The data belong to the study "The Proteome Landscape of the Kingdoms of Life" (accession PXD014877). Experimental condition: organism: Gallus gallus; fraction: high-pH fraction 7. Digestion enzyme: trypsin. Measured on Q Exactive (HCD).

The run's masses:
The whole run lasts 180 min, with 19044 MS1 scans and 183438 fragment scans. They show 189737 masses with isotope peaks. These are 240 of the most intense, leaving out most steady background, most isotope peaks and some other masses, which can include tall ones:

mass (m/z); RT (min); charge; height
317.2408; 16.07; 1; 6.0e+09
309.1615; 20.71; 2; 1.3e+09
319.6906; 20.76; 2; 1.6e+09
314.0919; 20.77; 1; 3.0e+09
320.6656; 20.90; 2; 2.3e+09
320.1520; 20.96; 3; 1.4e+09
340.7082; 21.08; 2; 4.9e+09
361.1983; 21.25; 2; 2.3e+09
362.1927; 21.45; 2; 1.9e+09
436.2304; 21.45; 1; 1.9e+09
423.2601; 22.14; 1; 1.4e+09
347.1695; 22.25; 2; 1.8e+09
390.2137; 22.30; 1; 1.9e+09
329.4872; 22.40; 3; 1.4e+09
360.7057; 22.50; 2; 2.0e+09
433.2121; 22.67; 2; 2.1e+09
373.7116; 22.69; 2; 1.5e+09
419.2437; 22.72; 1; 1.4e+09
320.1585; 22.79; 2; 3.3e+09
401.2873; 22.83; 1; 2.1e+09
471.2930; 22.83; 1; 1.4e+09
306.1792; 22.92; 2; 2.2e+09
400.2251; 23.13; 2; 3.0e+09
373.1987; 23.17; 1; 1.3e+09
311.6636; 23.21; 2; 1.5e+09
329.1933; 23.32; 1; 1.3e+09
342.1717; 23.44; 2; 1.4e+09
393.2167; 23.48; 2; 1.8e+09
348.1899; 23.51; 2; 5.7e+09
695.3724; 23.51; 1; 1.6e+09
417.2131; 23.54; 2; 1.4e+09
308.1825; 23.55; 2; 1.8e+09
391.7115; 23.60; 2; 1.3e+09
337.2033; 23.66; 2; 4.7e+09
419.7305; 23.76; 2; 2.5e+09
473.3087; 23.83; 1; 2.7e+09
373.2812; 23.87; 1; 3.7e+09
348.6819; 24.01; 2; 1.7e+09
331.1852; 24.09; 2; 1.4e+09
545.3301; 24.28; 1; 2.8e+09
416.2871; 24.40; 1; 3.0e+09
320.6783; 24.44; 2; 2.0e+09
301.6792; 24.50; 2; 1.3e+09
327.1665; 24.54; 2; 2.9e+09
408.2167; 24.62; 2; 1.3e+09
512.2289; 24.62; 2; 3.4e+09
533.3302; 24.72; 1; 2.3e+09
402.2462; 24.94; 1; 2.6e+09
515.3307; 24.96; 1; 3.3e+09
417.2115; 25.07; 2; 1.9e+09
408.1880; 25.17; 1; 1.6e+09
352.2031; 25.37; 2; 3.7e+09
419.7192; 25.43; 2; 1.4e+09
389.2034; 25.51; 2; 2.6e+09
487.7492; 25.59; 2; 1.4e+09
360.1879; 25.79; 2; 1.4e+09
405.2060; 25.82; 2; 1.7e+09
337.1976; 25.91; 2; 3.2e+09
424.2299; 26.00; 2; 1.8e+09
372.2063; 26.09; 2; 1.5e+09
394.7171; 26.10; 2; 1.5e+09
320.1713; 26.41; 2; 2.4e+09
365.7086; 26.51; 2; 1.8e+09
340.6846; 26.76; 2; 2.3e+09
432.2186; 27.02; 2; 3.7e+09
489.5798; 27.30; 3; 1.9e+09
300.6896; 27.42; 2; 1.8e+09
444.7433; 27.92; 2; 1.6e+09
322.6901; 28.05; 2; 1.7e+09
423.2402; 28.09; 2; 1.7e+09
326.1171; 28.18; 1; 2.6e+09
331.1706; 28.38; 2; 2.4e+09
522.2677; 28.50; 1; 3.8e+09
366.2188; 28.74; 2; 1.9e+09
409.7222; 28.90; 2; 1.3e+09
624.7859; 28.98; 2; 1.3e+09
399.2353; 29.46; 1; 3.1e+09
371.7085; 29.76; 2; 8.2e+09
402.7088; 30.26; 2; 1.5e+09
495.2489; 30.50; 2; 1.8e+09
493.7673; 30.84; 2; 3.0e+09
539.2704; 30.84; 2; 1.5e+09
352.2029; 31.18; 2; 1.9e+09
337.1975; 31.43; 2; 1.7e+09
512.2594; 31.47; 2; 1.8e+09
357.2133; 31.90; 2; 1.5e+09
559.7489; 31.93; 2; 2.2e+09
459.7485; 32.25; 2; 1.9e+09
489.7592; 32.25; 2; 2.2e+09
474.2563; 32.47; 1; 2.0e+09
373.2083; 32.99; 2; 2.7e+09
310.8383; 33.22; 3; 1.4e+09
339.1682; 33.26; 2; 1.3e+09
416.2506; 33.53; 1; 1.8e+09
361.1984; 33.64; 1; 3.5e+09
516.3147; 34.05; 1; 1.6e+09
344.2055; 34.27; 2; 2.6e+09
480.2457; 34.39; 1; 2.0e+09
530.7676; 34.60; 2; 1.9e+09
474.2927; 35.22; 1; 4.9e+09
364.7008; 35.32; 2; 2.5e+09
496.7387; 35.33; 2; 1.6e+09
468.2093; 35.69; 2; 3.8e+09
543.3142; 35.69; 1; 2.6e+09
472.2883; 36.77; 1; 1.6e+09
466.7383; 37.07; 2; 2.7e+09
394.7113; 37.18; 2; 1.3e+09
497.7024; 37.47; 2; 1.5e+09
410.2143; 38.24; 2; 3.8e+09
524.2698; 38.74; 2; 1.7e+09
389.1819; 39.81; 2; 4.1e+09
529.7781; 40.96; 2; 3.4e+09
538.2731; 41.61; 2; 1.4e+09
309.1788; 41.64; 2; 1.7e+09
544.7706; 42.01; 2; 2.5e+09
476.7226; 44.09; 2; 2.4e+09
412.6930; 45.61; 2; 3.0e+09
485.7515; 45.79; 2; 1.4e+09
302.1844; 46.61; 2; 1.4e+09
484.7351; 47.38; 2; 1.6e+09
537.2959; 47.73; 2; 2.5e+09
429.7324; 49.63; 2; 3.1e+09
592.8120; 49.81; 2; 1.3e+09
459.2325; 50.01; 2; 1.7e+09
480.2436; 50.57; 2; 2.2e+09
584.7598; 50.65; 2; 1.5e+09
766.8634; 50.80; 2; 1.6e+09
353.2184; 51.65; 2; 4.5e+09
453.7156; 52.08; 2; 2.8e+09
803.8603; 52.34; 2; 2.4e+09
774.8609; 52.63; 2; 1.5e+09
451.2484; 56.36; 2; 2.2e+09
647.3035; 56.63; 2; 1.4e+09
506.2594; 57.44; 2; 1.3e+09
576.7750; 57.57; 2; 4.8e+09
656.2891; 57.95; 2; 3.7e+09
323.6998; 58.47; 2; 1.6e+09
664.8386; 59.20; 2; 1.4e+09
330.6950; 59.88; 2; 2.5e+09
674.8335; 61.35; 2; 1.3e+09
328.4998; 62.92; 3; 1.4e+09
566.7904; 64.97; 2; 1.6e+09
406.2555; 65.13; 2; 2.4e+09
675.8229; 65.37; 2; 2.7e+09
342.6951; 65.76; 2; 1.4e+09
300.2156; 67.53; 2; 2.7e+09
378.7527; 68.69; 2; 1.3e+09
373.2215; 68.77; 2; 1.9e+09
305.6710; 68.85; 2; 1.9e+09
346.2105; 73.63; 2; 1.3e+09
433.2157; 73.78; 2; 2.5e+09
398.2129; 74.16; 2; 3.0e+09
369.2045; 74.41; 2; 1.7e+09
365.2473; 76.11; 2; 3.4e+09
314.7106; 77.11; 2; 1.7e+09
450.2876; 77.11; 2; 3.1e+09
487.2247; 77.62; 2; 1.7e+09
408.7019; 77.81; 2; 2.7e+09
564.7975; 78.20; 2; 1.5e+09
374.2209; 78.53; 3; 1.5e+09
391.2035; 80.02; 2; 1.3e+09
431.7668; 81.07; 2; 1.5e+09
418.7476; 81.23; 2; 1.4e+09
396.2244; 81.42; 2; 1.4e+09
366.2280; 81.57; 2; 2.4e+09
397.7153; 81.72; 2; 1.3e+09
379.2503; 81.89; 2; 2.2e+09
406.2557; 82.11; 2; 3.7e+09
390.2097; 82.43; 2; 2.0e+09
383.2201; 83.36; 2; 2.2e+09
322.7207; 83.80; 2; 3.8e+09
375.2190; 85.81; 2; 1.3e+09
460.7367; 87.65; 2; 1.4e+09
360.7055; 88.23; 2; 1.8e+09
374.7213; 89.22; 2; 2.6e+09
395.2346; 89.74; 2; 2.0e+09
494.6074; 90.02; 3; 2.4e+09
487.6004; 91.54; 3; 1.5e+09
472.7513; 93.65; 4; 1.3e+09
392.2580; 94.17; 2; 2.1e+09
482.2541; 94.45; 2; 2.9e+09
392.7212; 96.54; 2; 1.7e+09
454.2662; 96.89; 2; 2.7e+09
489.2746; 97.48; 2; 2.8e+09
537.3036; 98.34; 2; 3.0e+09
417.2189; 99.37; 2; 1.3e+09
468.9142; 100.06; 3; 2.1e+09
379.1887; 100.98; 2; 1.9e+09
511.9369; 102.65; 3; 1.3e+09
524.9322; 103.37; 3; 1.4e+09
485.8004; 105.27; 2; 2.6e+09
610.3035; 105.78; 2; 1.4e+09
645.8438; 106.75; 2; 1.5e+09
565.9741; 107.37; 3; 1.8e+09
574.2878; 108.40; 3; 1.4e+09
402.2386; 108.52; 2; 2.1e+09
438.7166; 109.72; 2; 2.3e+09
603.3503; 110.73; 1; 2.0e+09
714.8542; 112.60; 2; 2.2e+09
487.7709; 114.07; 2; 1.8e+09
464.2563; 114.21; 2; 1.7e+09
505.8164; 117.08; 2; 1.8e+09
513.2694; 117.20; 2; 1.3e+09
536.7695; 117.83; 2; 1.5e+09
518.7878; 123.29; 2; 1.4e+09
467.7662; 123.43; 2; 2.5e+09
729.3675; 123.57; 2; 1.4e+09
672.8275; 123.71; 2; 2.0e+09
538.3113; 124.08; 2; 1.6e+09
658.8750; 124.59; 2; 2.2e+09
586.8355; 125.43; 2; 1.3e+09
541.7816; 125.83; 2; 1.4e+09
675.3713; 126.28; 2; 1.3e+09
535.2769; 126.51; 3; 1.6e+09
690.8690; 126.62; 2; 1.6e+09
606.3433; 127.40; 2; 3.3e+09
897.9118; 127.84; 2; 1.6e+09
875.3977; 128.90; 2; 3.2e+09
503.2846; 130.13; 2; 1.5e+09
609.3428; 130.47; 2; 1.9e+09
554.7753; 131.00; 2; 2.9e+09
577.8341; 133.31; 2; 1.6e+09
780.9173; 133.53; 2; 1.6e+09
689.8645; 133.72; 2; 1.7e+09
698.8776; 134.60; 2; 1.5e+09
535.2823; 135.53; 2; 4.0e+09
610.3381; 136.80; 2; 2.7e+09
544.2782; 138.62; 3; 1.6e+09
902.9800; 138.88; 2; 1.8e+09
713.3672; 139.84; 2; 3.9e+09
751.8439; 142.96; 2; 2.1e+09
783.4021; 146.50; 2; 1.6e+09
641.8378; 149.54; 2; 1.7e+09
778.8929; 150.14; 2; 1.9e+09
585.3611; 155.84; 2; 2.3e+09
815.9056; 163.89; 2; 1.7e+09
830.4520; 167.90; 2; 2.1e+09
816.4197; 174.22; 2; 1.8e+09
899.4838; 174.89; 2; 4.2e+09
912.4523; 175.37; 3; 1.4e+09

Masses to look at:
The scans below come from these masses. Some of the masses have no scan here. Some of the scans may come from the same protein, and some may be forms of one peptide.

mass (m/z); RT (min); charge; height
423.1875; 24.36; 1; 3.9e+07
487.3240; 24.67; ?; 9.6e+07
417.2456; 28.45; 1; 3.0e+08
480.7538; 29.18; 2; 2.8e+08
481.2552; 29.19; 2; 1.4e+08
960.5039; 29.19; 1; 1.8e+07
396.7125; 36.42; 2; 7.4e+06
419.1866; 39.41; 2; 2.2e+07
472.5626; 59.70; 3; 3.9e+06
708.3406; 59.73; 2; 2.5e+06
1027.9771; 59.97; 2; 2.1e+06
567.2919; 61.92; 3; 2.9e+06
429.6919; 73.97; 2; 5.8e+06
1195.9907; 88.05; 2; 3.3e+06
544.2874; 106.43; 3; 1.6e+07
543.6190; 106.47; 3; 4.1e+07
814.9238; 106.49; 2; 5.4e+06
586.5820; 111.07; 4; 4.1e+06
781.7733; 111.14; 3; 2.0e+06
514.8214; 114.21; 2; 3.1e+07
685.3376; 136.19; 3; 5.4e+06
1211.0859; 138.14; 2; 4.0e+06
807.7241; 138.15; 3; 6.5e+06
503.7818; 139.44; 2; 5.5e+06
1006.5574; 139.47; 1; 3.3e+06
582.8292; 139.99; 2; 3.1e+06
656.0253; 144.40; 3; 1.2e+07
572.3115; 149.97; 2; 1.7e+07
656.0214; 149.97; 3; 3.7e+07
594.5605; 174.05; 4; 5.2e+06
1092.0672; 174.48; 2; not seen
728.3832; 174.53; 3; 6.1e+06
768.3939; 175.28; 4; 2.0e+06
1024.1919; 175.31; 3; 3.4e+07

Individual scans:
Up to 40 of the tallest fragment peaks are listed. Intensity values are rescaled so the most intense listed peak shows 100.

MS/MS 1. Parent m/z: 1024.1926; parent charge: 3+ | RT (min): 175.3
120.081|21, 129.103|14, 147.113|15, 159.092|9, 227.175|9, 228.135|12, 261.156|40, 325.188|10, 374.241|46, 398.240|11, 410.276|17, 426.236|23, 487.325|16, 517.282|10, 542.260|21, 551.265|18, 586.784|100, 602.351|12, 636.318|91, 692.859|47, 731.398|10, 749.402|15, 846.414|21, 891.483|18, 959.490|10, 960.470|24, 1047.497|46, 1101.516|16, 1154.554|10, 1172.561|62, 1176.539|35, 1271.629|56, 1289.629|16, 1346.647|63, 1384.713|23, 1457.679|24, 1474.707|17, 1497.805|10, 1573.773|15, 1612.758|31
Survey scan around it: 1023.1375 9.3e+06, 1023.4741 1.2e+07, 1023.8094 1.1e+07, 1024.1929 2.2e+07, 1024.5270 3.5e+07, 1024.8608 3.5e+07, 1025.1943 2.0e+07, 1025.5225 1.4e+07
Assignments: 147.113: y(1) | 261.156: y(2) | 374.241: y(3) | 487.325: y(4) | 602.351: y(5) | 731.398: y(6) | 846.414: y(7) | 960.470: y(8) | 1047.497: y(9) | 1176.539: y(10) | 1289.629: y(11) | 1346.647: y(12) | 1474.707: y(13) | 1573.773: y(14) | 426.236: b(5) | 1101.516: b(11) | 1172.561: b(12) | 1271.629: b(13) | 1384.713: b(14) | 1497.805: b(15) | 129.103: y(1)-H2O | 1457.679: y(13)-NH3 | 1154.554: b(12)-H2O | 228.135: a(3) | 398.240: a(5) | 227.175: int LL | 325.188: int PGGL | 120.081: immonium F
Rank 1: TPGGLPQTDSFAVLLVQGLESNDEDILNK
Estimated confidence: near certain, 98%

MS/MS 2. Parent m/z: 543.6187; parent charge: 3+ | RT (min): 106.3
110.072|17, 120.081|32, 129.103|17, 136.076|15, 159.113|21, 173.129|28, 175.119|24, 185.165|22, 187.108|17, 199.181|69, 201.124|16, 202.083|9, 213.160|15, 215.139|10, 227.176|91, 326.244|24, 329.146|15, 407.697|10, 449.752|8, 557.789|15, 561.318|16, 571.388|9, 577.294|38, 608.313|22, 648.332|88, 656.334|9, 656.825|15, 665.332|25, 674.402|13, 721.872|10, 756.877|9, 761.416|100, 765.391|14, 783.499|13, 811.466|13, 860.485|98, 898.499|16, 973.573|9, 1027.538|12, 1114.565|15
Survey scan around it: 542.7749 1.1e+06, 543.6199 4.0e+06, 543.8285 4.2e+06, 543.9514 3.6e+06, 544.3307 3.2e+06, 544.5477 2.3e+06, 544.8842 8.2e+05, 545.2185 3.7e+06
Assignments: 175.119: y(1) | 561.318: y(4) | 674.402: y(5) | 811.466: y(6) | 898.499: y(7) | 449.752: y(7)++ | 1027.538: y(8) | 1114.565: y(9) | 557.789: y(9)++ | 608.313: y(10)++ | 665.332: y(11)++ | 721.872: y(12)++ | 765.391: y(13)++ | 187.108: b(2) | 656.334: y(11)-H2O++ | 656.825: y(11)-NH3++ | 756.877: y(13)-NH3++ | 159.113: a(2) | 110.072: immonium H
Rank 1: VSLNTSESHIC[Carbamidomethyl]LIR
Estimated confidence: near certain, 99%

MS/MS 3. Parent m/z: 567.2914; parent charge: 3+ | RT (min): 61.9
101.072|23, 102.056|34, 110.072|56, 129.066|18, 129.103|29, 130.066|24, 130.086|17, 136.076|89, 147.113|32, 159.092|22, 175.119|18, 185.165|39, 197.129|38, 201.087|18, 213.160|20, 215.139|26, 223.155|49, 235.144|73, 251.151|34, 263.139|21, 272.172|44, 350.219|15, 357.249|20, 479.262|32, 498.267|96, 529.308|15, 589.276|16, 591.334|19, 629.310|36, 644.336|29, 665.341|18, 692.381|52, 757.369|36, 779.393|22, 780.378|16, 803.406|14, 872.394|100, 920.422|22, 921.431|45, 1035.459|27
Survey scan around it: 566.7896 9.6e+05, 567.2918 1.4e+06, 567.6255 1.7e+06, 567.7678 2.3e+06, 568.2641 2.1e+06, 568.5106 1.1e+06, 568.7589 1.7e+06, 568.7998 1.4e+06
Assignments: 147.113: y(1) | 591.334: y(4) | 692.381: y(5) | 251.151: b(2) | 350.219: b(3) | 479.262: b(4) | 665.341: b(5) | 779.393: b(6) | 129.103: y(1)-H2O | 130.086: y(1)-NH3 | 803.406: y(6)-NH3 | 223.155: a(2) | 101.072: immonium Q | 102.056: immonium E | 110.072: immonium H | 159.092: immonium W
Rank 1: HIVEWNTQTC[Carbamidomethyl]K[Carbamidomethyl]VK
Estimated confidence: likely, 75%

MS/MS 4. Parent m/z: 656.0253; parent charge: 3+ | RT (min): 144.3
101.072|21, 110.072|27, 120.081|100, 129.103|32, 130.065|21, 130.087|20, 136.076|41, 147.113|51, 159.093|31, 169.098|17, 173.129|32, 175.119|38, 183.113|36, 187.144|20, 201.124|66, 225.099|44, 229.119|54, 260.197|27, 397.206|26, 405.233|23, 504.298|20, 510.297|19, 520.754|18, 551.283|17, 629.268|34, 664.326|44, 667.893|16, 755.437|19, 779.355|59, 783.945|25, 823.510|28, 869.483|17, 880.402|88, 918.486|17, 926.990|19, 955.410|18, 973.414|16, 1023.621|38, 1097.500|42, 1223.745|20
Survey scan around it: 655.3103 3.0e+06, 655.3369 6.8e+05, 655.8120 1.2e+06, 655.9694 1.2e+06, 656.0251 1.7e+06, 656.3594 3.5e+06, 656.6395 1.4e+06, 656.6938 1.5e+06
Assignments: 147.113: y(1) | 260.197: y(2) | 187.144: y(3)++ | 823.510: y(7) | 1023.621: y(9) | 1223.745: y(11) | 755.437: y(14)++ | 783.945: y(15)++ | 869.483: y(17)++ | 926.990: y(18)++ | 229.119: b(2) | 129.103: y(1)-H2O | 130.087: y(1)-NH3 | 667.893: y(12)-NH3++ | 918.486: y(18)-NH3++ | 201.124: a(2) | 101.072: immonium Q | 110.072: immonium H
Rank 1: LDGNGGTQSLSLHEIALLK
Estimated confidence: near certain, 99%
Looks chimeric with: SHFEQWGTLTDC[Carbamidomethyl]VVMR (3+, m/z 655.97): 175.119: y(1) | 225.099: b(2) | 504.298: y(4) | 629.268: b(5) | 664.326: y(5) | 779.355: y(6) | 880.402: y(7) | 973.414: b(8)

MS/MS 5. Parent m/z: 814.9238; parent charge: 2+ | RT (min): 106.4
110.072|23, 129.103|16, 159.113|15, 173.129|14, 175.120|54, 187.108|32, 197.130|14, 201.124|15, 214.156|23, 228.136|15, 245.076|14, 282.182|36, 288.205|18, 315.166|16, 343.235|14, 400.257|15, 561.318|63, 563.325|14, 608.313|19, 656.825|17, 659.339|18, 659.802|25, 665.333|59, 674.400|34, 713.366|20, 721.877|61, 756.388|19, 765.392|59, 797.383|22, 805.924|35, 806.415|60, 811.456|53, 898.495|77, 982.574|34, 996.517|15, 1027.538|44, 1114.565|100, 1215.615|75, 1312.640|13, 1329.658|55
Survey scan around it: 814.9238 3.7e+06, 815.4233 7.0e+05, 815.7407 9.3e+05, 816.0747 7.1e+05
Same neutral mass as scan 2, at another charge and at about the same time. The peaks in common include that scan's y(6), y(7), y(8), y(9), y(10)++, y(11)++, y(12)++ and y(13)++.
Assignments: 175.120: y(1) | 288.205: y(2) | 561.318: y(4) | 674.400: y(5) | 811.456: y(6) | 898.495: y(7) | 1027.538: y(8) | 1114.565: y(9) | 1215.615: y(10) | 608.313: y(10)++ | 1329.658: y(11) | 665.333: y(11)++ | 721.877: y(12)++ | 765.392: y(13)++ | 187.108: b(2) | 1312.640: y(11)-NH3 | 656.825: y(11)-NH3++ | 713.366: y(12)-NH3++ | 756.388: y(13)-H2O++ | 282.182: b(3)-H2O | 159.113: a(2) | 805.924: p-H2O++ | 806.415: p-NH3++ | 173.129: int SL-CO | 201.124: int SL | 228.136: int LN | 315.166: int SLN | 110.072: immonium H
Rank 1: VSLNTSESHIC[Carbamidomethyl]LIR
Estimated confidence: near certain, 99%

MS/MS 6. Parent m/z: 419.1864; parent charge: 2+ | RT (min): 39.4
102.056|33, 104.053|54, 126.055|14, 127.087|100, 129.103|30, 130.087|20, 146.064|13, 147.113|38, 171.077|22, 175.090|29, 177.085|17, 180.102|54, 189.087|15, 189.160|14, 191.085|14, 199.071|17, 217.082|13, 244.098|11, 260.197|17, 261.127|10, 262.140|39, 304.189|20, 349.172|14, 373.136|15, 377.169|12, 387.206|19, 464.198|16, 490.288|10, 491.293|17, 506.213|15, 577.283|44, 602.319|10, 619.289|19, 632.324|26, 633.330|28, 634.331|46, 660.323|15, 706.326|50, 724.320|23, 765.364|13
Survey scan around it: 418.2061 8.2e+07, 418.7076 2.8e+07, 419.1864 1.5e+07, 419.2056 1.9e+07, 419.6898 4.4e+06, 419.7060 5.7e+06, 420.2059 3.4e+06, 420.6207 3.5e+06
Assignments: 147.113: y(1) | 262.140: y(2) | 377.169: y(3) | 506.213: y(4) | 619.289: y(5) | 706.326: y(6) | 129.103: y(1)-H2O | 130.087: y(1)-NH3 | 191.085: a(2) | 102.056: immonium E | 104.053: immonium M
Rank 1: MSLEDDK
Estimated confidence: likely, 75%
Lower-ranked matches: MEIDSDK (long shot, 25%)
More than one peptide fits the precursor and some of the fragments.

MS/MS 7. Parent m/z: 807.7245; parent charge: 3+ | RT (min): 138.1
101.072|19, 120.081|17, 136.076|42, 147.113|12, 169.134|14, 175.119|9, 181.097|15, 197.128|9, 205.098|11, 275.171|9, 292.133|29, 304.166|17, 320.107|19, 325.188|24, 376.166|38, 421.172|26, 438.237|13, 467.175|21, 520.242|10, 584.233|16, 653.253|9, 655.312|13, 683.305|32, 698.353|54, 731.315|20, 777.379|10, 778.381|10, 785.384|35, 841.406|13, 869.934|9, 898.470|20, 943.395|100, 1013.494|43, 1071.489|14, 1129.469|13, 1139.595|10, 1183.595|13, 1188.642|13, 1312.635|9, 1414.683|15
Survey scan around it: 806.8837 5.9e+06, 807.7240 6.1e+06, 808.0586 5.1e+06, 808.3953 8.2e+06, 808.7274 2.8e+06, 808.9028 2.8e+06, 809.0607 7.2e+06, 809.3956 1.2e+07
Assignments: 147.113: y(1) | 275.171: y(2) | 438.237: y(3) | 698.353: y(5) | 785.384: y(6) | 898.470: y(7) | 1013.494: y(8) | 1183.595: y(10) | 1414.683: y(13) | 869.934: y(16)++ | 292.133: b(2) | 421.172: b(3) | 584.233: b(4) | 683.305: b(5) | 655.312: a(5) | 169.134: int VP-CO | 197.128: int VP | 325.188: int PVQ | 520.242: int QEYV | 101.072: immonium Q | 136.076: immonium Y
Rank 1: YQEYVPVQSGSGIDLSPYYQK
Estimated confidence: near certain, 99%

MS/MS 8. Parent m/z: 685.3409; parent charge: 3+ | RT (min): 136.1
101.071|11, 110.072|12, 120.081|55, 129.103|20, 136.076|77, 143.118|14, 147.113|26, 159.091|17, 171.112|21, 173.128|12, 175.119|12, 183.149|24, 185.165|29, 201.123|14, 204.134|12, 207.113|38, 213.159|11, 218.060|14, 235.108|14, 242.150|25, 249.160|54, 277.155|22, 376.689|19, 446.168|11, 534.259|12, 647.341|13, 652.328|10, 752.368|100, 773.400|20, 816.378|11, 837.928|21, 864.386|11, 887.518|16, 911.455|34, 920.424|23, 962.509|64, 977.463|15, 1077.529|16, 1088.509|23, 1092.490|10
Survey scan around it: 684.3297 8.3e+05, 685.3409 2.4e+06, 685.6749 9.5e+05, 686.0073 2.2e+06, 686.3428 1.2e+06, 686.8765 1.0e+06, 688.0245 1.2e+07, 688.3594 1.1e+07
Assignments: 147.113: y(1) | 752.368: y(7) | 376.689: y(7)++ | 962.509: y(9) | 1077.529: y(10) | 277.155: b(2) | 534.259: b(4) | 647.341: b(5) | 864.386: b(7) | 977.463: b(8) | 1092.490: b(9) | 129.103: y(1)-H2O | 249.160: a(2) | 143.118: int LG-CO | 171.112: int LG | 218.060: int GC[Carbamidomethyl] | 242.150: int QL | 446.168: int GC[Carbamidomethyl]LD | 101.071: immonium Q | 110.072: immonium H | 136.076: immonium Y
Rank 1: YLEQLGC[Carbamidomethyl]LDPLPNAHGEK
Estimated confidence: very likely, 90%

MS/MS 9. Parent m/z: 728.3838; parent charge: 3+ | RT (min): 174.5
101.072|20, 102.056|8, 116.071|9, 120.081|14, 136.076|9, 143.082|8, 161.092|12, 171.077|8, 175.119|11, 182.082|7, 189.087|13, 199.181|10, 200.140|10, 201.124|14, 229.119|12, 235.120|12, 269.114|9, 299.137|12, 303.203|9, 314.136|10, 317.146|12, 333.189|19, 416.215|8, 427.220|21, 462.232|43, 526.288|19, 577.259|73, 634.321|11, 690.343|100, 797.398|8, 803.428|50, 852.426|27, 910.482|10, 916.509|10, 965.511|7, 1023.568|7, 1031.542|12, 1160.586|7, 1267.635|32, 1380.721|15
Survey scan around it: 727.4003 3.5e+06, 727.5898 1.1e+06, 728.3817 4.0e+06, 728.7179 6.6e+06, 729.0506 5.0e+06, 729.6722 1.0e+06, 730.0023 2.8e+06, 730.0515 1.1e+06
Assignments: 175.119: y(1) | 333.189: y(3) | 462.232: y(4) | 577.259: y(5) | 690.343: y(6) | 803.428: y(7) | 916.509: y(8) | 1031.542: y(9) | 1160.586: y(10) | 189.087: b(2) | 317.146: b(3) | 416.215: b(4) | 797.398: b(7) | 910.482: b(8) | 1023.568: b(9) | 1267.635: b(11) | 634.321: b(11)++ | 1380.721: b(12) | 171.077: b(2)-H2O | 299.137: b(3)-H2O | 161.092: a(2) | 201.124: int DL-CO | 229.119: int DL | 235.120: int PH | 101.072: immonium Q | 102.056: immonium E | 120.081: immonium F
Rank 1: STQVPHFLLEDLLLDEGTR
Estimated confidence: near certain, 99%

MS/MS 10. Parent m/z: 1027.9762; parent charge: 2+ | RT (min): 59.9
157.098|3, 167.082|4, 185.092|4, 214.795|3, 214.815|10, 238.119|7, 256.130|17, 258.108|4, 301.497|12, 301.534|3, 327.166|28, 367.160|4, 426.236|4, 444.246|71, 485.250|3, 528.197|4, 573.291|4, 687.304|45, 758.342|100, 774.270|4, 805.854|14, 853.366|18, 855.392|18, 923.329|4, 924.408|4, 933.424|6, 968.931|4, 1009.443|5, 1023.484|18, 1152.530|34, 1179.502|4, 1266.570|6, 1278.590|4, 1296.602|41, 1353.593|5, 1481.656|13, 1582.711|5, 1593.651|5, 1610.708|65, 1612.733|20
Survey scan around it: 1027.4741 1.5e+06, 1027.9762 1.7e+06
Assignments: 444.246: y(5) | 573.291: y(6) | 1296.602: y(14) | 485.250: b(4) | 687.304: b(6) | 758.342: b(7) | 855.392: b(8) | 1023.484: b(10) | 1152.530: b(11) | 1266.570: b(13) | 1353.593: b(14) | 1481.656: b(15) | 1610.708: b(16) | 805.854: b(16)++ | 933.424: b(19)++ | 968.931: b(20)++ | 426.236: y(5)-H2O | 1278.590: y(14)-H2O | 1593.651: b(16)-NH3 | 924.408: b(19)-H2O++ | 1582.711: a(16) | 157.098: int PS-CO | 167.082: int PS-H2O | 185.092: int PS | 238.119: int PSA-H2O | 256.130: int PSA | 258.108: int QE | 327.166: int PSAA
Rank 1: RAQESDAPPAEGGSQEPSAAV isolated at M+1
Estimated confidence: near certain, 99%

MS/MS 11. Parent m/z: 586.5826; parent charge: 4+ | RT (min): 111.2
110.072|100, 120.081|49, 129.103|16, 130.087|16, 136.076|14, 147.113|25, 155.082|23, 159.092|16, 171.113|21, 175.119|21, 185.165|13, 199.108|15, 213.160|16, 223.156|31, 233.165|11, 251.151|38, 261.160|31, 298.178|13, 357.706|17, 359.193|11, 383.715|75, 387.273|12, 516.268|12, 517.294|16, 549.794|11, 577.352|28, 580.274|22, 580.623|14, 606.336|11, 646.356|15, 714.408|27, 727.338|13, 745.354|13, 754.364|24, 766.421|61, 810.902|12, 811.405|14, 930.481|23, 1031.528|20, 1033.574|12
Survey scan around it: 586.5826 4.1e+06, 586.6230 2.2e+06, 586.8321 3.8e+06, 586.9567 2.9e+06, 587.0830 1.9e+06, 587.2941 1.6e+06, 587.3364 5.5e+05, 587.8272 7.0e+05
Assignments: 147.113: y(1) | 766.421: y(8) | 383.715: y(8)++ | 1033.574: y(11) | 517.294: y(11)++ | 199.108: b(2) | 298.178: b(3) | 549.794: b(10)++ | 606.336: b(11)++ | 129.103: y(1)-H2O | 130.087: y(1)-NH3 | 171.113: a(2) | 155.082: int PG | 185.165: int VL-CO | 213.160: int VL | 110.072: immonium H
Rank 1: TPVVNSDTK[Carbamidomethyl]VLVPGIPGHSAAVK
Estimated confidence: long shot, 35%

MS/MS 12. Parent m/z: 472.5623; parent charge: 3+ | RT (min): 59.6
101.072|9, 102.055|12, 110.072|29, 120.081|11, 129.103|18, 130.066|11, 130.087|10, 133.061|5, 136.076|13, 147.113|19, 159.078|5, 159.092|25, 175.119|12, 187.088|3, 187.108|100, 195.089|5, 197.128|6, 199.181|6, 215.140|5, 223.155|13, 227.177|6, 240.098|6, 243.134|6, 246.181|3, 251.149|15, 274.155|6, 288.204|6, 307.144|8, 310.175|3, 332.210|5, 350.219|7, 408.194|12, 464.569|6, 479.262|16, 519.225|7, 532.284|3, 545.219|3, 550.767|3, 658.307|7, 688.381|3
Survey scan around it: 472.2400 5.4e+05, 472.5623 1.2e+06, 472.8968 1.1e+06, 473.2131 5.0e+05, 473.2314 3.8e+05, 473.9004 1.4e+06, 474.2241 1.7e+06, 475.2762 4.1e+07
Assignments: 147.113: y(1) | 307.144: y(2) | 408.194: y(3) | 251.149: b(2) | 350.219: b(3) | 479.262: b(4) | 129.103: y(1)-H2O | 130.087: y(1)-NH3 | 519.225: y(4)-NH3 | 332.210: b(3)-H2O | 223.155: a(2) | 101.072: immonium Q | 102.055: immonium E | 110.072: immonium H | 159.092: immonium W
Rank 1: HIVEWNTQTC[Carbamidomethyl]K
Estimated confidence: near certain, 99%

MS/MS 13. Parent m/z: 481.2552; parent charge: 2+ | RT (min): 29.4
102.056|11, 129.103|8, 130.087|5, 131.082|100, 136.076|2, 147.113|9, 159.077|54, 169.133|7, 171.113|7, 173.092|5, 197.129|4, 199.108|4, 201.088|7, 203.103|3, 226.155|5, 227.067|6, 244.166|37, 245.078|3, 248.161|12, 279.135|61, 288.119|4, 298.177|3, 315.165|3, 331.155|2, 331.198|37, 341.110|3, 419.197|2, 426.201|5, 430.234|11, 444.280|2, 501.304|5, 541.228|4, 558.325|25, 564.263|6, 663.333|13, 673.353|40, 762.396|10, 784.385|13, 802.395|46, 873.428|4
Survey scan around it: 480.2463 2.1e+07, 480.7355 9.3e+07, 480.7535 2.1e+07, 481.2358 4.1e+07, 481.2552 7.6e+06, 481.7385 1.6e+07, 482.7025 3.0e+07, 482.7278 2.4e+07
Assignments: 147.113: y(1) | 248.161: y(2) | 564.263: y(5) | 663.333: y(6) | 762.396: y(7) | 430.234: y(8)++ | 199.108: b(2) | 298.177: b(3) | 129.103: y(1)-H2O | 130.087: y(1)-NH3 | 171.113: a(2)
Rank 1: TPVVNSDTK isolated at M+1
Estimated confidence: very likely, 90%

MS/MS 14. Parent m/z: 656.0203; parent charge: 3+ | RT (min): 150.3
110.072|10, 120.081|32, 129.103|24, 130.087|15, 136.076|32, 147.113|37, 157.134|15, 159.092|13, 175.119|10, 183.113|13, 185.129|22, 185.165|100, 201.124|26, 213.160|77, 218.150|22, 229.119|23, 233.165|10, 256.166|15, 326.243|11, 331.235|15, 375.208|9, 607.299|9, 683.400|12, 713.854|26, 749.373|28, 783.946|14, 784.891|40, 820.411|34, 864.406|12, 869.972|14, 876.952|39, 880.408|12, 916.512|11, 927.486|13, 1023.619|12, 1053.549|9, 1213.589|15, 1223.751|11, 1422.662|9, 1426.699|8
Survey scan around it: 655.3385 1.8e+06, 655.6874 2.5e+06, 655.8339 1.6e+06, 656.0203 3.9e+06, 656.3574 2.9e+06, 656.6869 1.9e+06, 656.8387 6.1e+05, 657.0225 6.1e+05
Assignments: 147.113: y(1) | 218.150: y(2) | 331.235: y(3) | 1053.549: y(9) | 1213.589: y(10) | 607.299: y(10)++ | 1426.699: y(13) | 713.854: y(13)++ | 749.373: y(14)++ | 784.891: y(15)++ | 820.411: y(16)++ | 876.952: y(17)++ | 213.160: b(2) | 326.243: b(3) | 129.103: y(1)-H2O | 130.087: y(1)-NH3 | 201.124: y(2)-NH3 | 185.165: a(2) | 157.134: int LA-CO | 185.129: int LA | 229.119: int LD | 256.166: int LAA | 110.072: immonium H
Rank 1: IVLAAAGGVC[Carbamidomethyl]HDELLDLAK isolated at M+1
Estimated confidence: very likely, 90%

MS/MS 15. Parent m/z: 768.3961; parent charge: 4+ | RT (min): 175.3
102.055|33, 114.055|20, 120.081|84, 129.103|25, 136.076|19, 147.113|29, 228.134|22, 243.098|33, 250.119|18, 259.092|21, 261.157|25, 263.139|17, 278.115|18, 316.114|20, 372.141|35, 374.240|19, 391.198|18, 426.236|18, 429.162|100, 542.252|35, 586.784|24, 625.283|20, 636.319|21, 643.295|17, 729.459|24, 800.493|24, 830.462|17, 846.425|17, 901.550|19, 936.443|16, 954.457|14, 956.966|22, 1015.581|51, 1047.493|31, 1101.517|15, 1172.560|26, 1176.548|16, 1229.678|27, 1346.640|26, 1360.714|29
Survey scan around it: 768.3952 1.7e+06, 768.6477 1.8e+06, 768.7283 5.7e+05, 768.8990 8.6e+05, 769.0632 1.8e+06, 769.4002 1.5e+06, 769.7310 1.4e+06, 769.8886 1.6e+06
The same neutral mass as scan 1, at another charge and at about the same time. Recurring here: that scan's b(12), y(1), y(2), y(3), y(7), y(9), y(10) and y(12).
Assignments: 147.113: y(1) | 261.157: y(2) | 374.240: y(3) | 846.425: y(7) | 1047.493: y(9) | 1176.548: y(10) | 1346.640: y(12) | 426.236: b(5) | 954.457: b(10) | 1101.517: b(11) | 1172.560: b(12) | 129.103: y(1)-H2O | 636.319: y(11)-H2O++ | 936.443: b(10)-H2O | 228.134: a(3) | 102.055: immonium E | 120.081: immonium F
Rank 1: TPGGLPQTDSFAVLLVQGLESNDEDILNK
Estimated confidence: very likely, 90%

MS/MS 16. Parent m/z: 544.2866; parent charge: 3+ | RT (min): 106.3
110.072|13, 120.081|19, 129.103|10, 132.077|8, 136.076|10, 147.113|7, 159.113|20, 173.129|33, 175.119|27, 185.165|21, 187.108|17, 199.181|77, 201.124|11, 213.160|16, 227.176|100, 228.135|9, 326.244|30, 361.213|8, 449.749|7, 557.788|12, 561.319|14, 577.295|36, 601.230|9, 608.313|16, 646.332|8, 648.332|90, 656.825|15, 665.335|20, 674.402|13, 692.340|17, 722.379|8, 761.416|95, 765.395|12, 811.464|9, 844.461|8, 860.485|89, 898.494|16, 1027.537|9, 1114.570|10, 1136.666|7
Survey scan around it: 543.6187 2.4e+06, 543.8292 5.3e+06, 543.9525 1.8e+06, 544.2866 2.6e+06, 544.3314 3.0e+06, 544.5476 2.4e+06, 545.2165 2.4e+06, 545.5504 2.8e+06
Assignments: 175.119: y(1) | 561.319: y(4) | 674.402: y(5) | 811.464: y(6) | 898.494: y(7) | 449.749: y(7)++ | 1027.537: y(8) | 1114.570: y(9) | 557.788: y(9)++ | 608.313: y(10)++ | 665.335: y(11)++ | 765.395: y(13)++ | 187.108: b(2) | 656.825: y(11)-NH3++ | 159.113: a(2) | 110.072: immonium H
Rank 1: VSLNTSESHIC[Carbamidomethyl]LIR isolated at M+2
Estimated confidence: near certain, 99%

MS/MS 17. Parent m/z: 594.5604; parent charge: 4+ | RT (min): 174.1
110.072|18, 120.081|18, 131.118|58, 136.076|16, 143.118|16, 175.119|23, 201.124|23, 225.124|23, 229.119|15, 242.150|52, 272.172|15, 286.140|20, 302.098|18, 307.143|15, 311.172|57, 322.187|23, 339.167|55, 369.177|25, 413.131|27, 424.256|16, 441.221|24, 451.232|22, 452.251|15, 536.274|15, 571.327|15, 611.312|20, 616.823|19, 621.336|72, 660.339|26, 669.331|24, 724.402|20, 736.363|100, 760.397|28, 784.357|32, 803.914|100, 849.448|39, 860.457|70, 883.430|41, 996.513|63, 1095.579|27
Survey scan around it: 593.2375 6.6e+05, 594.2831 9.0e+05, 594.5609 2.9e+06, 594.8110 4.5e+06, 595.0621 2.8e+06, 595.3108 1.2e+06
Assignments: 175.119: y(1) | 441.221: y(3) | 669.331: y(5) | 784.357: y(6) | 883.430: y(7) | 996.513: y(8) | 1095.579: y(9) | 616.823: y(10)++ | 660.339: y(11)++ | 760.397: y(13)++ | 803.914: y(14)++ | 536.274: y(14)+++ | 860.457: y(15)++ | 242.150: b(2) | 225.124: b(2)-NH3 | 201.124: int LS | 229.119: int EV | 286.140: int DGL | 302.098: int EDG | 110.072: immonium H
Rank 1: LQEDGLLSSISHVIVDEVHER
Estimated confidence: near certain, 99%

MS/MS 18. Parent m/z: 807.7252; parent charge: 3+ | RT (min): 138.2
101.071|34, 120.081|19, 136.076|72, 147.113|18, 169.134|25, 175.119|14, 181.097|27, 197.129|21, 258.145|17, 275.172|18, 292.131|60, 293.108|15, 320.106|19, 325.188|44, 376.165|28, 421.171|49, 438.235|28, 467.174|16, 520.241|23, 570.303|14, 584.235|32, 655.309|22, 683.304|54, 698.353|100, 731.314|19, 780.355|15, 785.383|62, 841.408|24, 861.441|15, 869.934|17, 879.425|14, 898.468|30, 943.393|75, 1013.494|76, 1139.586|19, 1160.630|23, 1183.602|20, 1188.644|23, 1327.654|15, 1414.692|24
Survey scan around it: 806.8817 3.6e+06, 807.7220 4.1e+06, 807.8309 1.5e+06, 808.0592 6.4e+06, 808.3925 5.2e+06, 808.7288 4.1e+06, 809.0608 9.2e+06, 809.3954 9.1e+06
Same precursor as scan 7 and at about the same time. The peaks in common include scan 7's y(3), y(5), y(6), y(7), y(8), y(10), y(13) and y(16)++.
Assignments: 147.113: y(1) | 275.172: y(2) | 438.235: y(3) | 698.353: y(5) | 785.383: y(6) | 898.468: y(7) | 1013.494: y(8) | 1183.602: y(10) | 1327.654: y(12) | 1414.692: y(13) | 869.934: y(16)++ | 292.131: b(2) | 421.171: b(3) | 584.235: b(4) | 683.304: b(5) | 780.355: b(6) | 879.425: b(7) | 258.145: y(2)-NH3 | 655.309: a(5) | 169.134: int VP-CO | 197.129: int VP | 325.188: int PVQ | 520.241: int QEYV | 101.071: immonium Q | 136.076: immonium Y
Rank 1: YQEYVPVQSGSGIDLSPYYQK
Estimated confidence: near certain, 99%

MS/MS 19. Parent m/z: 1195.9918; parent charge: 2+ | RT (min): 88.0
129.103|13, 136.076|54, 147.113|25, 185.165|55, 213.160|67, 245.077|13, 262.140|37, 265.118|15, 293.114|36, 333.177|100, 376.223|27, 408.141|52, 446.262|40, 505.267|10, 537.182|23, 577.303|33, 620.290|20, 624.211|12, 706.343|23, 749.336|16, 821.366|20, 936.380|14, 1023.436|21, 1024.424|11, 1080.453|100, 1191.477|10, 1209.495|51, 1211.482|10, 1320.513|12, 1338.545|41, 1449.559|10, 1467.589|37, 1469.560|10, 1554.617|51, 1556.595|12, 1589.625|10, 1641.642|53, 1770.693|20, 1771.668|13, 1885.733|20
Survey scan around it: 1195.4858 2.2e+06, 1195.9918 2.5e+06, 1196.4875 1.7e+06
Assignments: 147.113: y(1) | 262.140: y(2) | 333.177: y(3) | 446.262: y(4) | 577.303: y(5) | 706.343: y(6) | 821.366: y(7) | 1023.436: y(9) | 1080.453: y(10) | 1209.495: y(11) | 1338.545: y(12) | 1467.589: y(13) | 1554.617: y(14) | 1641.642: y(15) | 1770.693: y(16) | 1885.733: y(17) | 213.160: b(2) | 376.223: b(3) | 505.267: b(4) | 620.290: b(5) | 749.336: b(6) | 129.103: y(1)-H2O | 1191.477: y(11)-H2O | 1320.513: y(12)-H2O | 1449.559: y(13)-H2O | 185.165: a(2) | 245.077: int ED | 265.118: int YE-CO | 293.114: int YE | 408.141: int YED | 537.182: int YEDE | 136.076: immonium Y
Rank 1: LVYEDESSEEEGSDDEMIADK isolated at M+1
Estimated confidence: near certain, 99%

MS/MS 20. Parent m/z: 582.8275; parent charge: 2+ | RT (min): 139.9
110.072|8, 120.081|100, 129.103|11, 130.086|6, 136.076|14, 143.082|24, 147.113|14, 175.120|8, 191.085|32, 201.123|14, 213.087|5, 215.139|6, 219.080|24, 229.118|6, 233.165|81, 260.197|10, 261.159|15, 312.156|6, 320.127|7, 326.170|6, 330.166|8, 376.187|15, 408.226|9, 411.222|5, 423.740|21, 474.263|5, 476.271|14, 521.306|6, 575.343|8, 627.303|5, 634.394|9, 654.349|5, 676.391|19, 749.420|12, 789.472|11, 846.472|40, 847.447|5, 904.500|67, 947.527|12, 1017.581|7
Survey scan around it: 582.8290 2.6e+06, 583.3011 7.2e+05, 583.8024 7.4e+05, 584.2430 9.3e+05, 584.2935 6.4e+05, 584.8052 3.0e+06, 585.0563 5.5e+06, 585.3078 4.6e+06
Assignments: 147.113: y(1) | 260.197: y(2) | 476.271: y(4) | 575.343: y(5) | 676.391: y(6) | 789.472: y(7) | 904.500: y(8) | 1017.581: y(9) | 261.159: b(2) | 376.187: b(3) | 129.103: y(1)-H2O | 130.086: y(1)-NH3 | 233.165: a(2) | 201.123: int TV | 215.139: int LT | 229.118: int ID | 312.156: int DLT-H2O | 330.166: int DLT | 120.081: immonium F
Rank 1: FIDLTVSELK
Estimated confidence: near certain, 99%

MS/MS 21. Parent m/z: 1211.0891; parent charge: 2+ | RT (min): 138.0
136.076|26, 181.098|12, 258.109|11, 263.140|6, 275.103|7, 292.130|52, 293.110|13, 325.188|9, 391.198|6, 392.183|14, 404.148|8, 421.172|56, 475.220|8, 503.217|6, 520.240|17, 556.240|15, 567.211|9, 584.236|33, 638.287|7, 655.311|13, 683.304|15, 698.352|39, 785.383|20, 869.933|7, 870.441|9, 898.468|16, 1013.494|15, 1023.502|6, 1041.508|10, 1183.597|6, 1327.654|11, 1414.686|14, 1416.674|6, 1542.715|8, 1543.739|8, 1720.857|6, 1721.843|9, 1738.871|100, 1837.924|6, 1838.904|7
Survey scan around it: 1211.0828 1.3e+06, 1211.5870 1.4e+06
The same neutral mass as scan 18, at another charge and at about the same time. Recurring here: scan 18's y(5), y(6), y(7), y(8), y(10), y(12), y(13) and y(16)++.
Assignments: 698.352: y(5) | 785.383: y(6) | 898.468: y(7) | 1013.494: y(8) | 1183.597: y(10) | 1327.654: y(12) | 1414.686: y(13) | 1738.871: y(16) | 869.933: y(16)++ | 1837.924: y(17) | 292.130: b(2) | 421.172: b(3) | 584.236: b(4) | 683.304: b(5) | 1720.857: y(16)-H2O | 1721.843: y(16)-NH3 | 275.103: b(2)-NH3 | 404.148: b(3)-NH3 | 567.211: b(4)-NH3 | 556.240: a(4) | 655.311: a(5) | 258.109: int QE | 263.140: int YV | 325.188: int PVQ | 392.183: int EYV | 520.240: int QEYV | 136.076: immonium Y | 870.441: y(16)++ M+1
Rank 1: YQEYVPVQSGSGIDLSPYYQK
Estimated confidence: near certain, 99%

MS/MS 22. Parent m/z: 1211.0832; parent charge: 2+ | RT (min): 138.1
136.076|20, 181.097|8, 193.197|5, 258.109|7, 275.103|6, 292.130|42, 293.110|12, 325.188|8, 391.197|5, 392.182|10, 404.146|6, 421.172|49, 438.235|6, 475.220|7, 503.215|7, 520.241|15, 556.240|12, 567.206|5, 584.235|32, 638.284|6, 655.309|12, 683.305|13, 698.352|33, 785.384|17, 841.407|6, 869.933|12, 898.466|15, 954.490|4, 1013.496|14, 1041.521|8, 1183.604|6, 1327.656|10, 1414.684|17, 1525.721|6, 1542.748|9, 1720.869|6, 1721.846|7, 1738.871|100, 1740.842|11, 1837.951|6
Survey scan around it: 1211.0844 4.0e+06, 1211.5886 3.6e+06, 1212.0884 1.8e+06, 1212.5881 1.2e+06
Same neutral mass as scan 7, in a different charge state and at about the same time. The peaks in common include scan 7's y(3), y(5), y(6), y(7), y(8), y(10), y(13) and y(16)++.
Assignments: 438.235: y(3) | 698.352: y(5) | 785.384: y(6) | 898.466: y(7) | 1013.496: y(8) | 1183.604: y(10) | 1327.656: y(12) | 1414.684: y(13) | 1542.748: y(14) | 1738.871: y(16) | 869.933: y(16)++ | 1837.951: y(17) | 292.130: b(2) | 421.172: b(3) | 584.235: b(4) | 683.305: b(5) | 1525.721: y(14)-NH3 | 1720.869: y(16)-H2O | 1721.846: y(16)-NH3 | 275.103: b(2)-NH3 | 404.146: b(3)-NH3 | 567.206: b(4)-NH3 | 556.240: a(4) | 655.309: a(5) | 258.109: int QE | 325.188: int PVQ | 392.182: int EYV | 520.241: int QEYV | 136.076: immonium Y
Rank 1: YQEYVPVQSGSGIDLSPYYQK
Estimated confidence: near certain, 99%

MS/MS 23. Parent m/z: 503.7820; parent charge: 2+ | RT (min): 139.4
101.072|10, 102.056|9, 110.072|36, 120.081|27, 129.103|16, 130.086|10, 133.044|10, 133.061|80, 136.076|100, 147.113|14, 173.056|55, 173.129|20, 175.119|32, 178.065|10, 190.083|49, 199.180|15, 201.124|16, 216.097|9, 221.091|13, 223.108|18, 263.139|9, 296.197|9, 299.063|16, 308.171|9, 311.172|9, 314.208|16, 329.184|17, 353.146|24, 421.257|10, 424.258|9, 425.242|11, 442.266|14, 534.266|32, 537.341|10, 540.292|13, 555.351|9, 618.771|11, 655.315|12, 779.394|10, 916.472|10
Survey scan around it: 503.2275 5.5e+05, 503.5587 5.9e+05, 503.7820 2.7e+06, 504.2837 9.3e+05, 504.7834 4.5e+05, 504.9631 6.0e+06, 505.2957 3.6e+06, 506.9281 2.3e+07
Assignments: 133.061: y(1) | 190.083: y(2) | 353.146: y(3) | 216.097: b(2) | 329.184: b(3) | 442.266: b(4) | 555.351: b(5) | 173.056: y(2)-NH3 | 311.172: b(3)-H2O | 424.258: b(4)-H2O | 425.242: b(4)-NH3 | 537.341: b(5)-H2O | 101.072: a(1) | 173.129: int SL-CO | 201.124: int SL | 221.091: int YG | 263.139: int VY | 296.197: int SLL-H2O | 314.208: int SLL | 136.076: immonium Y
Rank 1: QSLLLVYGN
Estimated confidence: near certain, 99%

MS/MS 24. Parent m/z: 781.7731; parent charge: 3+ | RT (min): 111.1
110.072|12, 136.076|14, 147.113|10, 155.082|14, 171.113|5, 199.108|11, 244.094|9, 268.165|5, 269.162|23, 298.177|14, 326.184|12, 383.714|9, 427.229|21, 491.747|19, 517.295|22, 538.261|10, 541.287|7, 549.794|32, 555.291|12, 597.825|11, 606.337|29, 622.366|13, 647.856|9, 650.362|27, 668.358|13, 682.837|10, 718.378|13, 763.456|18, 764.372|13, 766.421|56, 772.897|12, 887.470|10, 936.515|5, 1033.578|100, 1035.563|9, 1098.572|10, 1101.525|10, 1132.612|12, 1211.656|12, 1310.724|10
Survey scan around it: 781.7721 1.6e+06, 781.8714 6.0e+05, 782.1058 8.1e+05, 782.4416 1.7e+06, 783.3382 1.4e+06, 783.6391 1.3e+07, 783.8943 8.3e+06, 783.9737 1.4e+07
Assignments: 147.113: y(1) | 766.421: y(8) | 383.714: y(8)++ | 1033.578: y(11) | 517.295: y(11)++ | 199.108: b(2) | 298.177: b(3) | 1098.572: b(10) | 549.794: b(10)++ | 1211.656: b(11) | 606.337: b(11)++ | 1310.724: b(12) | 326.184: y(7)-H2O++ | 491.747: b(9)-NH3++ | 541.287: b(10)-NH3++ | 597.825: b(11)-NH3++ | 171.113: a(2) | 155.082: int PG | 268.165: int PGI | 110.072: immonium H
Rank 1: TPVVNSDTK[Carbamidomethyl]VLVPGIPGHSAAVK
Estimated confidence: long shot, 35%

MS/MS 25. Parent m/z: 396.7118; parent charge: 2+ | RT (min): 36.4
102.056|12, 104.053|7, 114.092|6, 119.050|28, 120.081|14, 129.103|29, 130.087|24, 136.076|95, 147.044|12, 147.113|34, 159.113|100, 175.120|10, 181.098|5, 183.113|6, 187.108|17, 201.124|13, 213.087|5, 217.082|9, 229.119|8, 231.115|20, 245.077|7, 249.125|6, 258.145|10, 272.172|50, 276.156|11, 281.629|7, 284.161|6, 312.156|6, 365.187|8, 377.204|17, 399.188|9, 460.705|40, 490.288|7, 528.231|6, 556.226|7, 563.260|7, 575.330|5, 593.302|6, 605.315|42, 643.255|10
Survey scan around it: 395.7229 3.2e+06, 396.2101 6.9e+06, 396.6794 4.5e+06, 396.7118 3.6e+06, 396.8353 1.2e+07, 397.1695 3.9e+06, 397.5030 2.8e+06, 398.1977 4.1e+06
Assignments: 147.113: y(1) | 276.156: y(2) | 377.204: y(3) | 490.288: y(4) | 605.315: y(5) | 187.108: b(2) | 129.103: y(1)-H2O | 130.087: y(1)-NH3 | 258.145: y(2)-H2O | 159.113: a(2) | 102.056: immonium E
Rank 1: SVDITEK isolated at M+1
Estimated confidence: near certain, 99%

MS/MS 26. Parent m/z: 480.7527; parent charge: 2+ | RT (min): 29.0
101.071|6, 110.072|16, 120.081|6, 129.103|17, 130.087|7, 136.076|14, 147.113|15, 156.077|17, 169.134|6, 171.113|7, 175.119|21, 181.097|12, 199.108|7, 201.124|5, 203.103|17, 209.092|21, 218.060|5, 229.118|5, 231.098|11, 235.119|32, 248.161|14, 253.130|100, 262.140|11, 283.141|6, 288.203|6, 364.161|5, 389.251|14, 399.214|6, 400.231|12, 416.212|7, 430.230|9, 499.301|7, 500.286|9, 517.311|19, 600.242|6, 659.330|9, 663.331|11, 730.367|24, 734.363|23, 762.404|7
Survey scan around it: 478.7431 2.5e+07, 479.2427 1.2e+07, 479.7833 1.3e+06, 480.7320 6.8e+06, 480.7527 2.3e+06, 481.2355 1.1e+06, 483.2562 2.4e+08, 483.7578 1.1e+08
Assignments: 147.113: y(1) | 248.161: y(2) | 663.331: y(6) | 762.404: y(7) | 430.230: y(8)++ | 199.108: b(2) | 129.103: y(1)-H2O | 130.087: y(1)-NH3 | 181.097: b(2)-H2O | 171.113: a(2)
Rank 1: TPVVNSDTK
Estimated confidence: near certain, 99%

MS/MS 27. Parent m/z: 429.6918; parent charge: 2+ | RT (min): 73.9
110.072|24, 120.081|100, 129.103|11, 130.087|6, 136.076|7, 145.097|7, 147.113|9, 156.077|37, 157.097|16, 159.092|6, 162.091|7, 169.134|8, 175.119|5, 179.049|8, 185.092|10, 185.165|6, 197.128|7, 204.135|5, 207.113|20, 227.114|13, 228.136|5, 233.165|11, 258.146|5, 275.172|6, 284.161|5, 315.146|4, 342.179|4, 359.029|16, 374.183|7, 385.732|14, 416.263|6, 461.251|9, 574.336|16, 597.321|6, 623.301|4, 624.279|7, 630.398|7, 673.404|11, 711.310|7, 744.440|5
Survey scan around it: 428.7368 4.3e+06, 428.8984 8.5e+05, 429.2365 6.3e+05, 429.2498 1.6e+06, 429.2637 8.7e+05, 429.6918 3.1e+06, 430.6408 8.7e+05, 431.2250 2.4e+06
Assignments: 156.077: y(1) | 227.114: y(2) | 374.183: y(3) | 624.279: y(5) | 711.310: y(6) | 207.113: a(2) | 110.072: immonium H | 120.081: immonium F | 136.076: immonium Y
Rank 1: FSSYFAH
Estimated confidence: near certain, 98%

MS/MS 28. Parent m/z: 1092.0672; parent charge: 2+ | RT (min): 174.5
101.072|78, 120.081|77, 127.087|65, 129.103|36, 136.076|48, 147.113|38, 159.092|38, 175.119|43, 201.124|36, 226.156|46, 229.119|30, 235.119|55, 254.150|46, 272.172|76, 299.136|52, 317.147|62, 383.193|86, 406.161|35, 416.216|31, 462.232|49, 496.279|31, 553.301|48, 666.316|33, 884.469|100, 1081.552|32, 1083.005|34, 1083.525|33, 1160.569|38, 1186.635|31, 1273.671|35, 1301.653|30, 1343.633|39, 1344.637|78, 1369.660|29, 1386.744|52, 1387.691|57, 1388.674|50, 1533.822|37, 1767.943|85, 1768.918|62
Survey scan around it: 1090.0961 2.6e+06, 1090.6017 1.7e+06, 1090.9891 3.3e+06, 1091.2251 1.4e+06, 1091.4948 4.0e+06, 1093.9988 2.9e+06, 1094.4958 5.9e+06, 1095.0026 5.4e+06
Same neutral mass as scan 9, in a different charge state and at about the same time. Recurring here: scan 9's b(3), b(4), y(1), y(4) and y(10).
Assignments: 175.119: y(1) | 462.232: y(4) | 1160.569: y(10) | 1273.671: y(11) | 1386.744: y(12) | 1533.822: y(13) | 1767.943: y(15) | 884.469: y(15)++ | 317.147: b(3) | 416.216: b(4) | 299.136: b(3)-H2O | 101.072: immonium Q | 120.081: immonium F
Rank 1: STQVPHFLLEDLLLDEGTR
Estimated confidence: very likely, 90%

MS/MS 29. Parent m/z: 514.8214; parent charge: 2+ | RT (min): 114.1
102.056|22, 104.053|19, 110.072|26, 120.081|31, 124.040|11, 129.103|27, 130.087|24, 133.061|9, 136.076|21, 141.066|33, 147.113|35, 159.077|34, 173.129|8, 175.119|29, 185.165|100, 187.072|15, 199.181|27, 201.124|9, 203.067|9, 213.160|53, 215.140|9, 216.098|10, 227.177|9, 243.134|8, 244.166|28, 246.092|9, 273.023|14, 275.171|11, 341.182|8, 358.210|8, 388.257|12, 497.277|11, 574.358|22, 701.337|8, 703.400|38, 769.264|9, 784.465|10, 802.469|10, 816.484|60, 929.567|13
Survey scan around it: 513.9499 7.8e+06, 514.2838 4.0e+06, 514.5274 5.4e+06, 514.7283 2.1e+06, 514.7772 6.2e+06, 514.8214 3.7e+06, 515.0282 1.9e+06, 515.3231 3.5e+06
Assignments: 147.113: y(1) | 275.171: y(2) | 388.257: y(3) | 244.166: y(4)++ | 574.358: y(5) | 703.400: y(6) | 816.484: y(7) | 929.567: y(8) | 213.160: b(2) | 129.103: y(1)-H2O | 130.087: y(1)-NH3 | 185.165: a(2) | 199.181: int LI-CO | 215.140: int IE-CO | 227.177: int LI | 243.134: int IE | 102.056: immonium E
Rank 1: VLIESVLQK
Estimated confidence: near certain, 99%

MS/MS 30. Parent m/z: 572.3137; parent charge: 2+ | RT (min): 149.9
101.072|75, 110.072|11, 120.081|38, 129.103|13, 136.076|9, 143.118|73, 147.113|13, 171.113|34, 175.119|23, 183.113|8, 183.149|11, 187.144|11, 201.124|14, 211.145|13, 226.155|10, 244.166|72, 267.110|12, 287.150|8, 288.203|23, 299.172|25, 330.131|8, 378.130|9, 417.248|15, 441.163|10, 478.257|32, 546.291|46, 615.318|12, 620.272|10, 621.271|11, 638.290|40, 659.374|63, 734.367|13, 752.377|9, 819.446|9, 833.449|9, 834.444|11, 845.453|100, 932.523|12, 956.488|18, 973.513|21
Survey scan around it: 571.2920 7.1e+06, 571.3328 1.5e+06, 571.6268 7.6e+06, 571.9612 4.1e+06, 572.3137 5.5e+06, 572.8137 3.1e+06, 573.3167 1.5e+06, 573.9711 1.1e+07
Assignments: 175.119: y(1) | 288.203: y(2) | 417.248: y(3) | 546.291: y(4) | 659.374: y(5) | 845.453: y(6) | 973.513: y(7) | 171.113: b(2) | 299.172: b(3) | 956.488: y(7)-NH3 | 478.257: y(7)-H2O++ | 143.118: a(2) | 101.072: immonium Q
Rank 1: GLQWIEELR
Estimated confidence: near certain, 99%

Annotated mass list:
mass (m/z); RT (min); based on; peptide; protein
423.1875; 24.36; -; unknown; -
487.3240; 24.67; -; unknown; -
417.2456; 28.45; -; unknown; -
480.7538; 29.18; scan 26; TPVVNSDTK; Small-subunit processome Utp12 domain-containing protein (Q5ZMH2)
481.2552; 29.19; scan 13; TPVVNSDTK isolated at M+1; Small-subunit processome Utp12 domain-containing protein (Q5ZMH2)
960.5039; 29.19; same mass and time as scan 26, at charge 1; TPVVNSDTK; Small-subunit processome Utp12 domain-containing protein (Q5ZMH2)
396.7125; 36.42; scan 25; SVDITEK isolated at M+1; DHX29
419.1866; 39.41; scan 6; MSLEDDK (uncertain); DHX29, if the peptide is right
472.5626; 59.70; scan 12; HIVEWNTQTC[Carbamidomethyl]K; Small-subunit processome Utp12 domain-containing protein (Q5ZMH2)
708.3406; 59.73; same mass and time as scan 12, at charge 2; HIVEWNTQTC[Carbamidomethyl]K; Small-subunit processome Utp12 domain-containing protein (Q5ZMH2)
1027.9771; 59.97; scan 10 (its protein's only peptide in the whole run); RAQESDAPPAEGGSQEPSAAV isolated at M+1; MRPS16 (rests on one peptide)
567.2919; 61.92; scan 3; HIVEWNTQTC[Carbamidomethyl]K[Carbamidomethyl]VK (uncertain); Small-subunit processome Utp12 domain-containing protein (Q5ZMH2), if the peptide is right
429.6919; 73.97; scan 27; FSSYFAH; DHX29
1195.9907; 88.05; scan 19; LVYEDESSEEEGSDDEMIADK isolated at M+1; Small-subunit processome Utp12 domain-containing protein (Q5ZMH2)
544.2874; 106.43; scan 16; VSLNTSESHIC[Carbamidomethyl]LIR isolated at M+2; Small-subunit processome Utp12 domain-containing protein (Q5ZMH2)
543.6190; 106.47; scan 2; VSLNTSESHIC[Carbamidomethyl]LIR; Small-subunit processome Utp12 domain-containing protein (Q5ZMH2)
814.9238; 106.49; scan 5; VSLNTSESHIC[Carbamidomethyl]LIR; Small-subunit processome Utp12 domain-containing protein (Q5ZMH2)
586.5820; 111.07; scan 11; TPVVNSDTK[Carbamidomethyl]VLVPGIPGHSAAVK (only a guess); Small-subunit processome Utp12 domain-containing protein (Q5ZMH2), if the peptide is right
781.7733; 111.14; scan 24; TPVVNSDTK[Carbamidomethyl]VLVPGIPGHSAAVK (only a guess); Small-subunit processome Utp12 domain-containing protein (Q5ZMH2), if the peptide is right
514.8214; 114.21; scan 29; VLIESVLQK; DHX29
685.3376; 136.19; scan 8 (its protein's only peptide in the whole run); YLEQLGC[Carbamidomethyl]LDPLPNAHGEK; MRPS16 (rests on one peptide)
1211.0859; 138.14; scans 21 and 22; YQEYVPVQSGSGIDLSPYYQK; DHX29
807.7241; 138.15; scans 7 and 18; YQEYVPVQSGSGIDLSPYYQK; DHX29
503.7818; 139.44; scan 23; QSLLLVYGN; Small-subunit processome Utp12 domain-containing protein (Q5ZMH2)
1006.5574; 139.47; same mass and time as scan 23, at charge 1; QSLLLVYGN; Small-subunit processome Utp12 domain-containing protein (Q5ZMH2)
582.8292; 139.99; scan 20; FIDLTVSELK; Small-subunit processome Utp12 domain-containing protein (Q5ZMH2)
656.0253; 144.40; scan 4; LDGNGGTQSLSLHEIALLK; DHX29
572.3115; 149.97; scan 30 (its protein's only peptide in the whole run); GLQWIEELR; WDR6 (rests on one peptide)
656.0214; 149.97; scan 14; IVLAAAGGVC[Carbamidomethyl]HDELLDLAK isolated at M+1; PMPCB
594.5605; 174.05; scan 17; LQEDGLLSSISHVIVDEVHER; DHX29
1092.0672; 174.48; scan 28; STQVPHFLLEDLLLDEGTR; DHX29
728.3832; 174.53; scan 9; STQVPHFLLEDLLLDEGTR; DHX29
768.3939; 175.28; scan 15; TPGGLPQTDSFAVLLVQGLESNDEDILNK; Small-subunit processome Utp12 domain-containing protein (Q5ZMH2)
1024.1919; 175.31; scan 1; TPGGLPQTDSFAVLLVQGLESNDEDILNK; Small-subunit processome Utp12 domain-containing protein (Q5ZMH2)

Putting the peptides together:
- Scans 1, 2, 5, 12, 13, 15, 16, 19, 20, 23 and 26: 7 peptides of Small-subunit processome Utp12 domain-containing protein (RCJMB04_2a19, Q5ZMH2). These scans cover residues 149-159, 272-281, 345-353, 362-375, 394-402, 454-482 and 599-619 of its 661 residues. Scans 3, 11 and 24 may belong here too.
- Scans 4, 7, 9, 17, 18, 21, 22, 25, 27, 28 and 29: 7 peptides of ATP-dependent RNA helicase DHX29 (DHX29, A0A8V0YU49). These scans cover residues 604-622, 688-708, 743-749, 809-829, 1201-1219, 1238-1244 and 1336-1344 of its 1372 residues. Scan 6 may belong here too.
- Scans 8 and 10: 2 peptides of Small ribosomal subunit protein bS16m (MRPS16, A0A8V0ZEL8). These scans cover residues 47-64 and 121-141 of its 141 residues.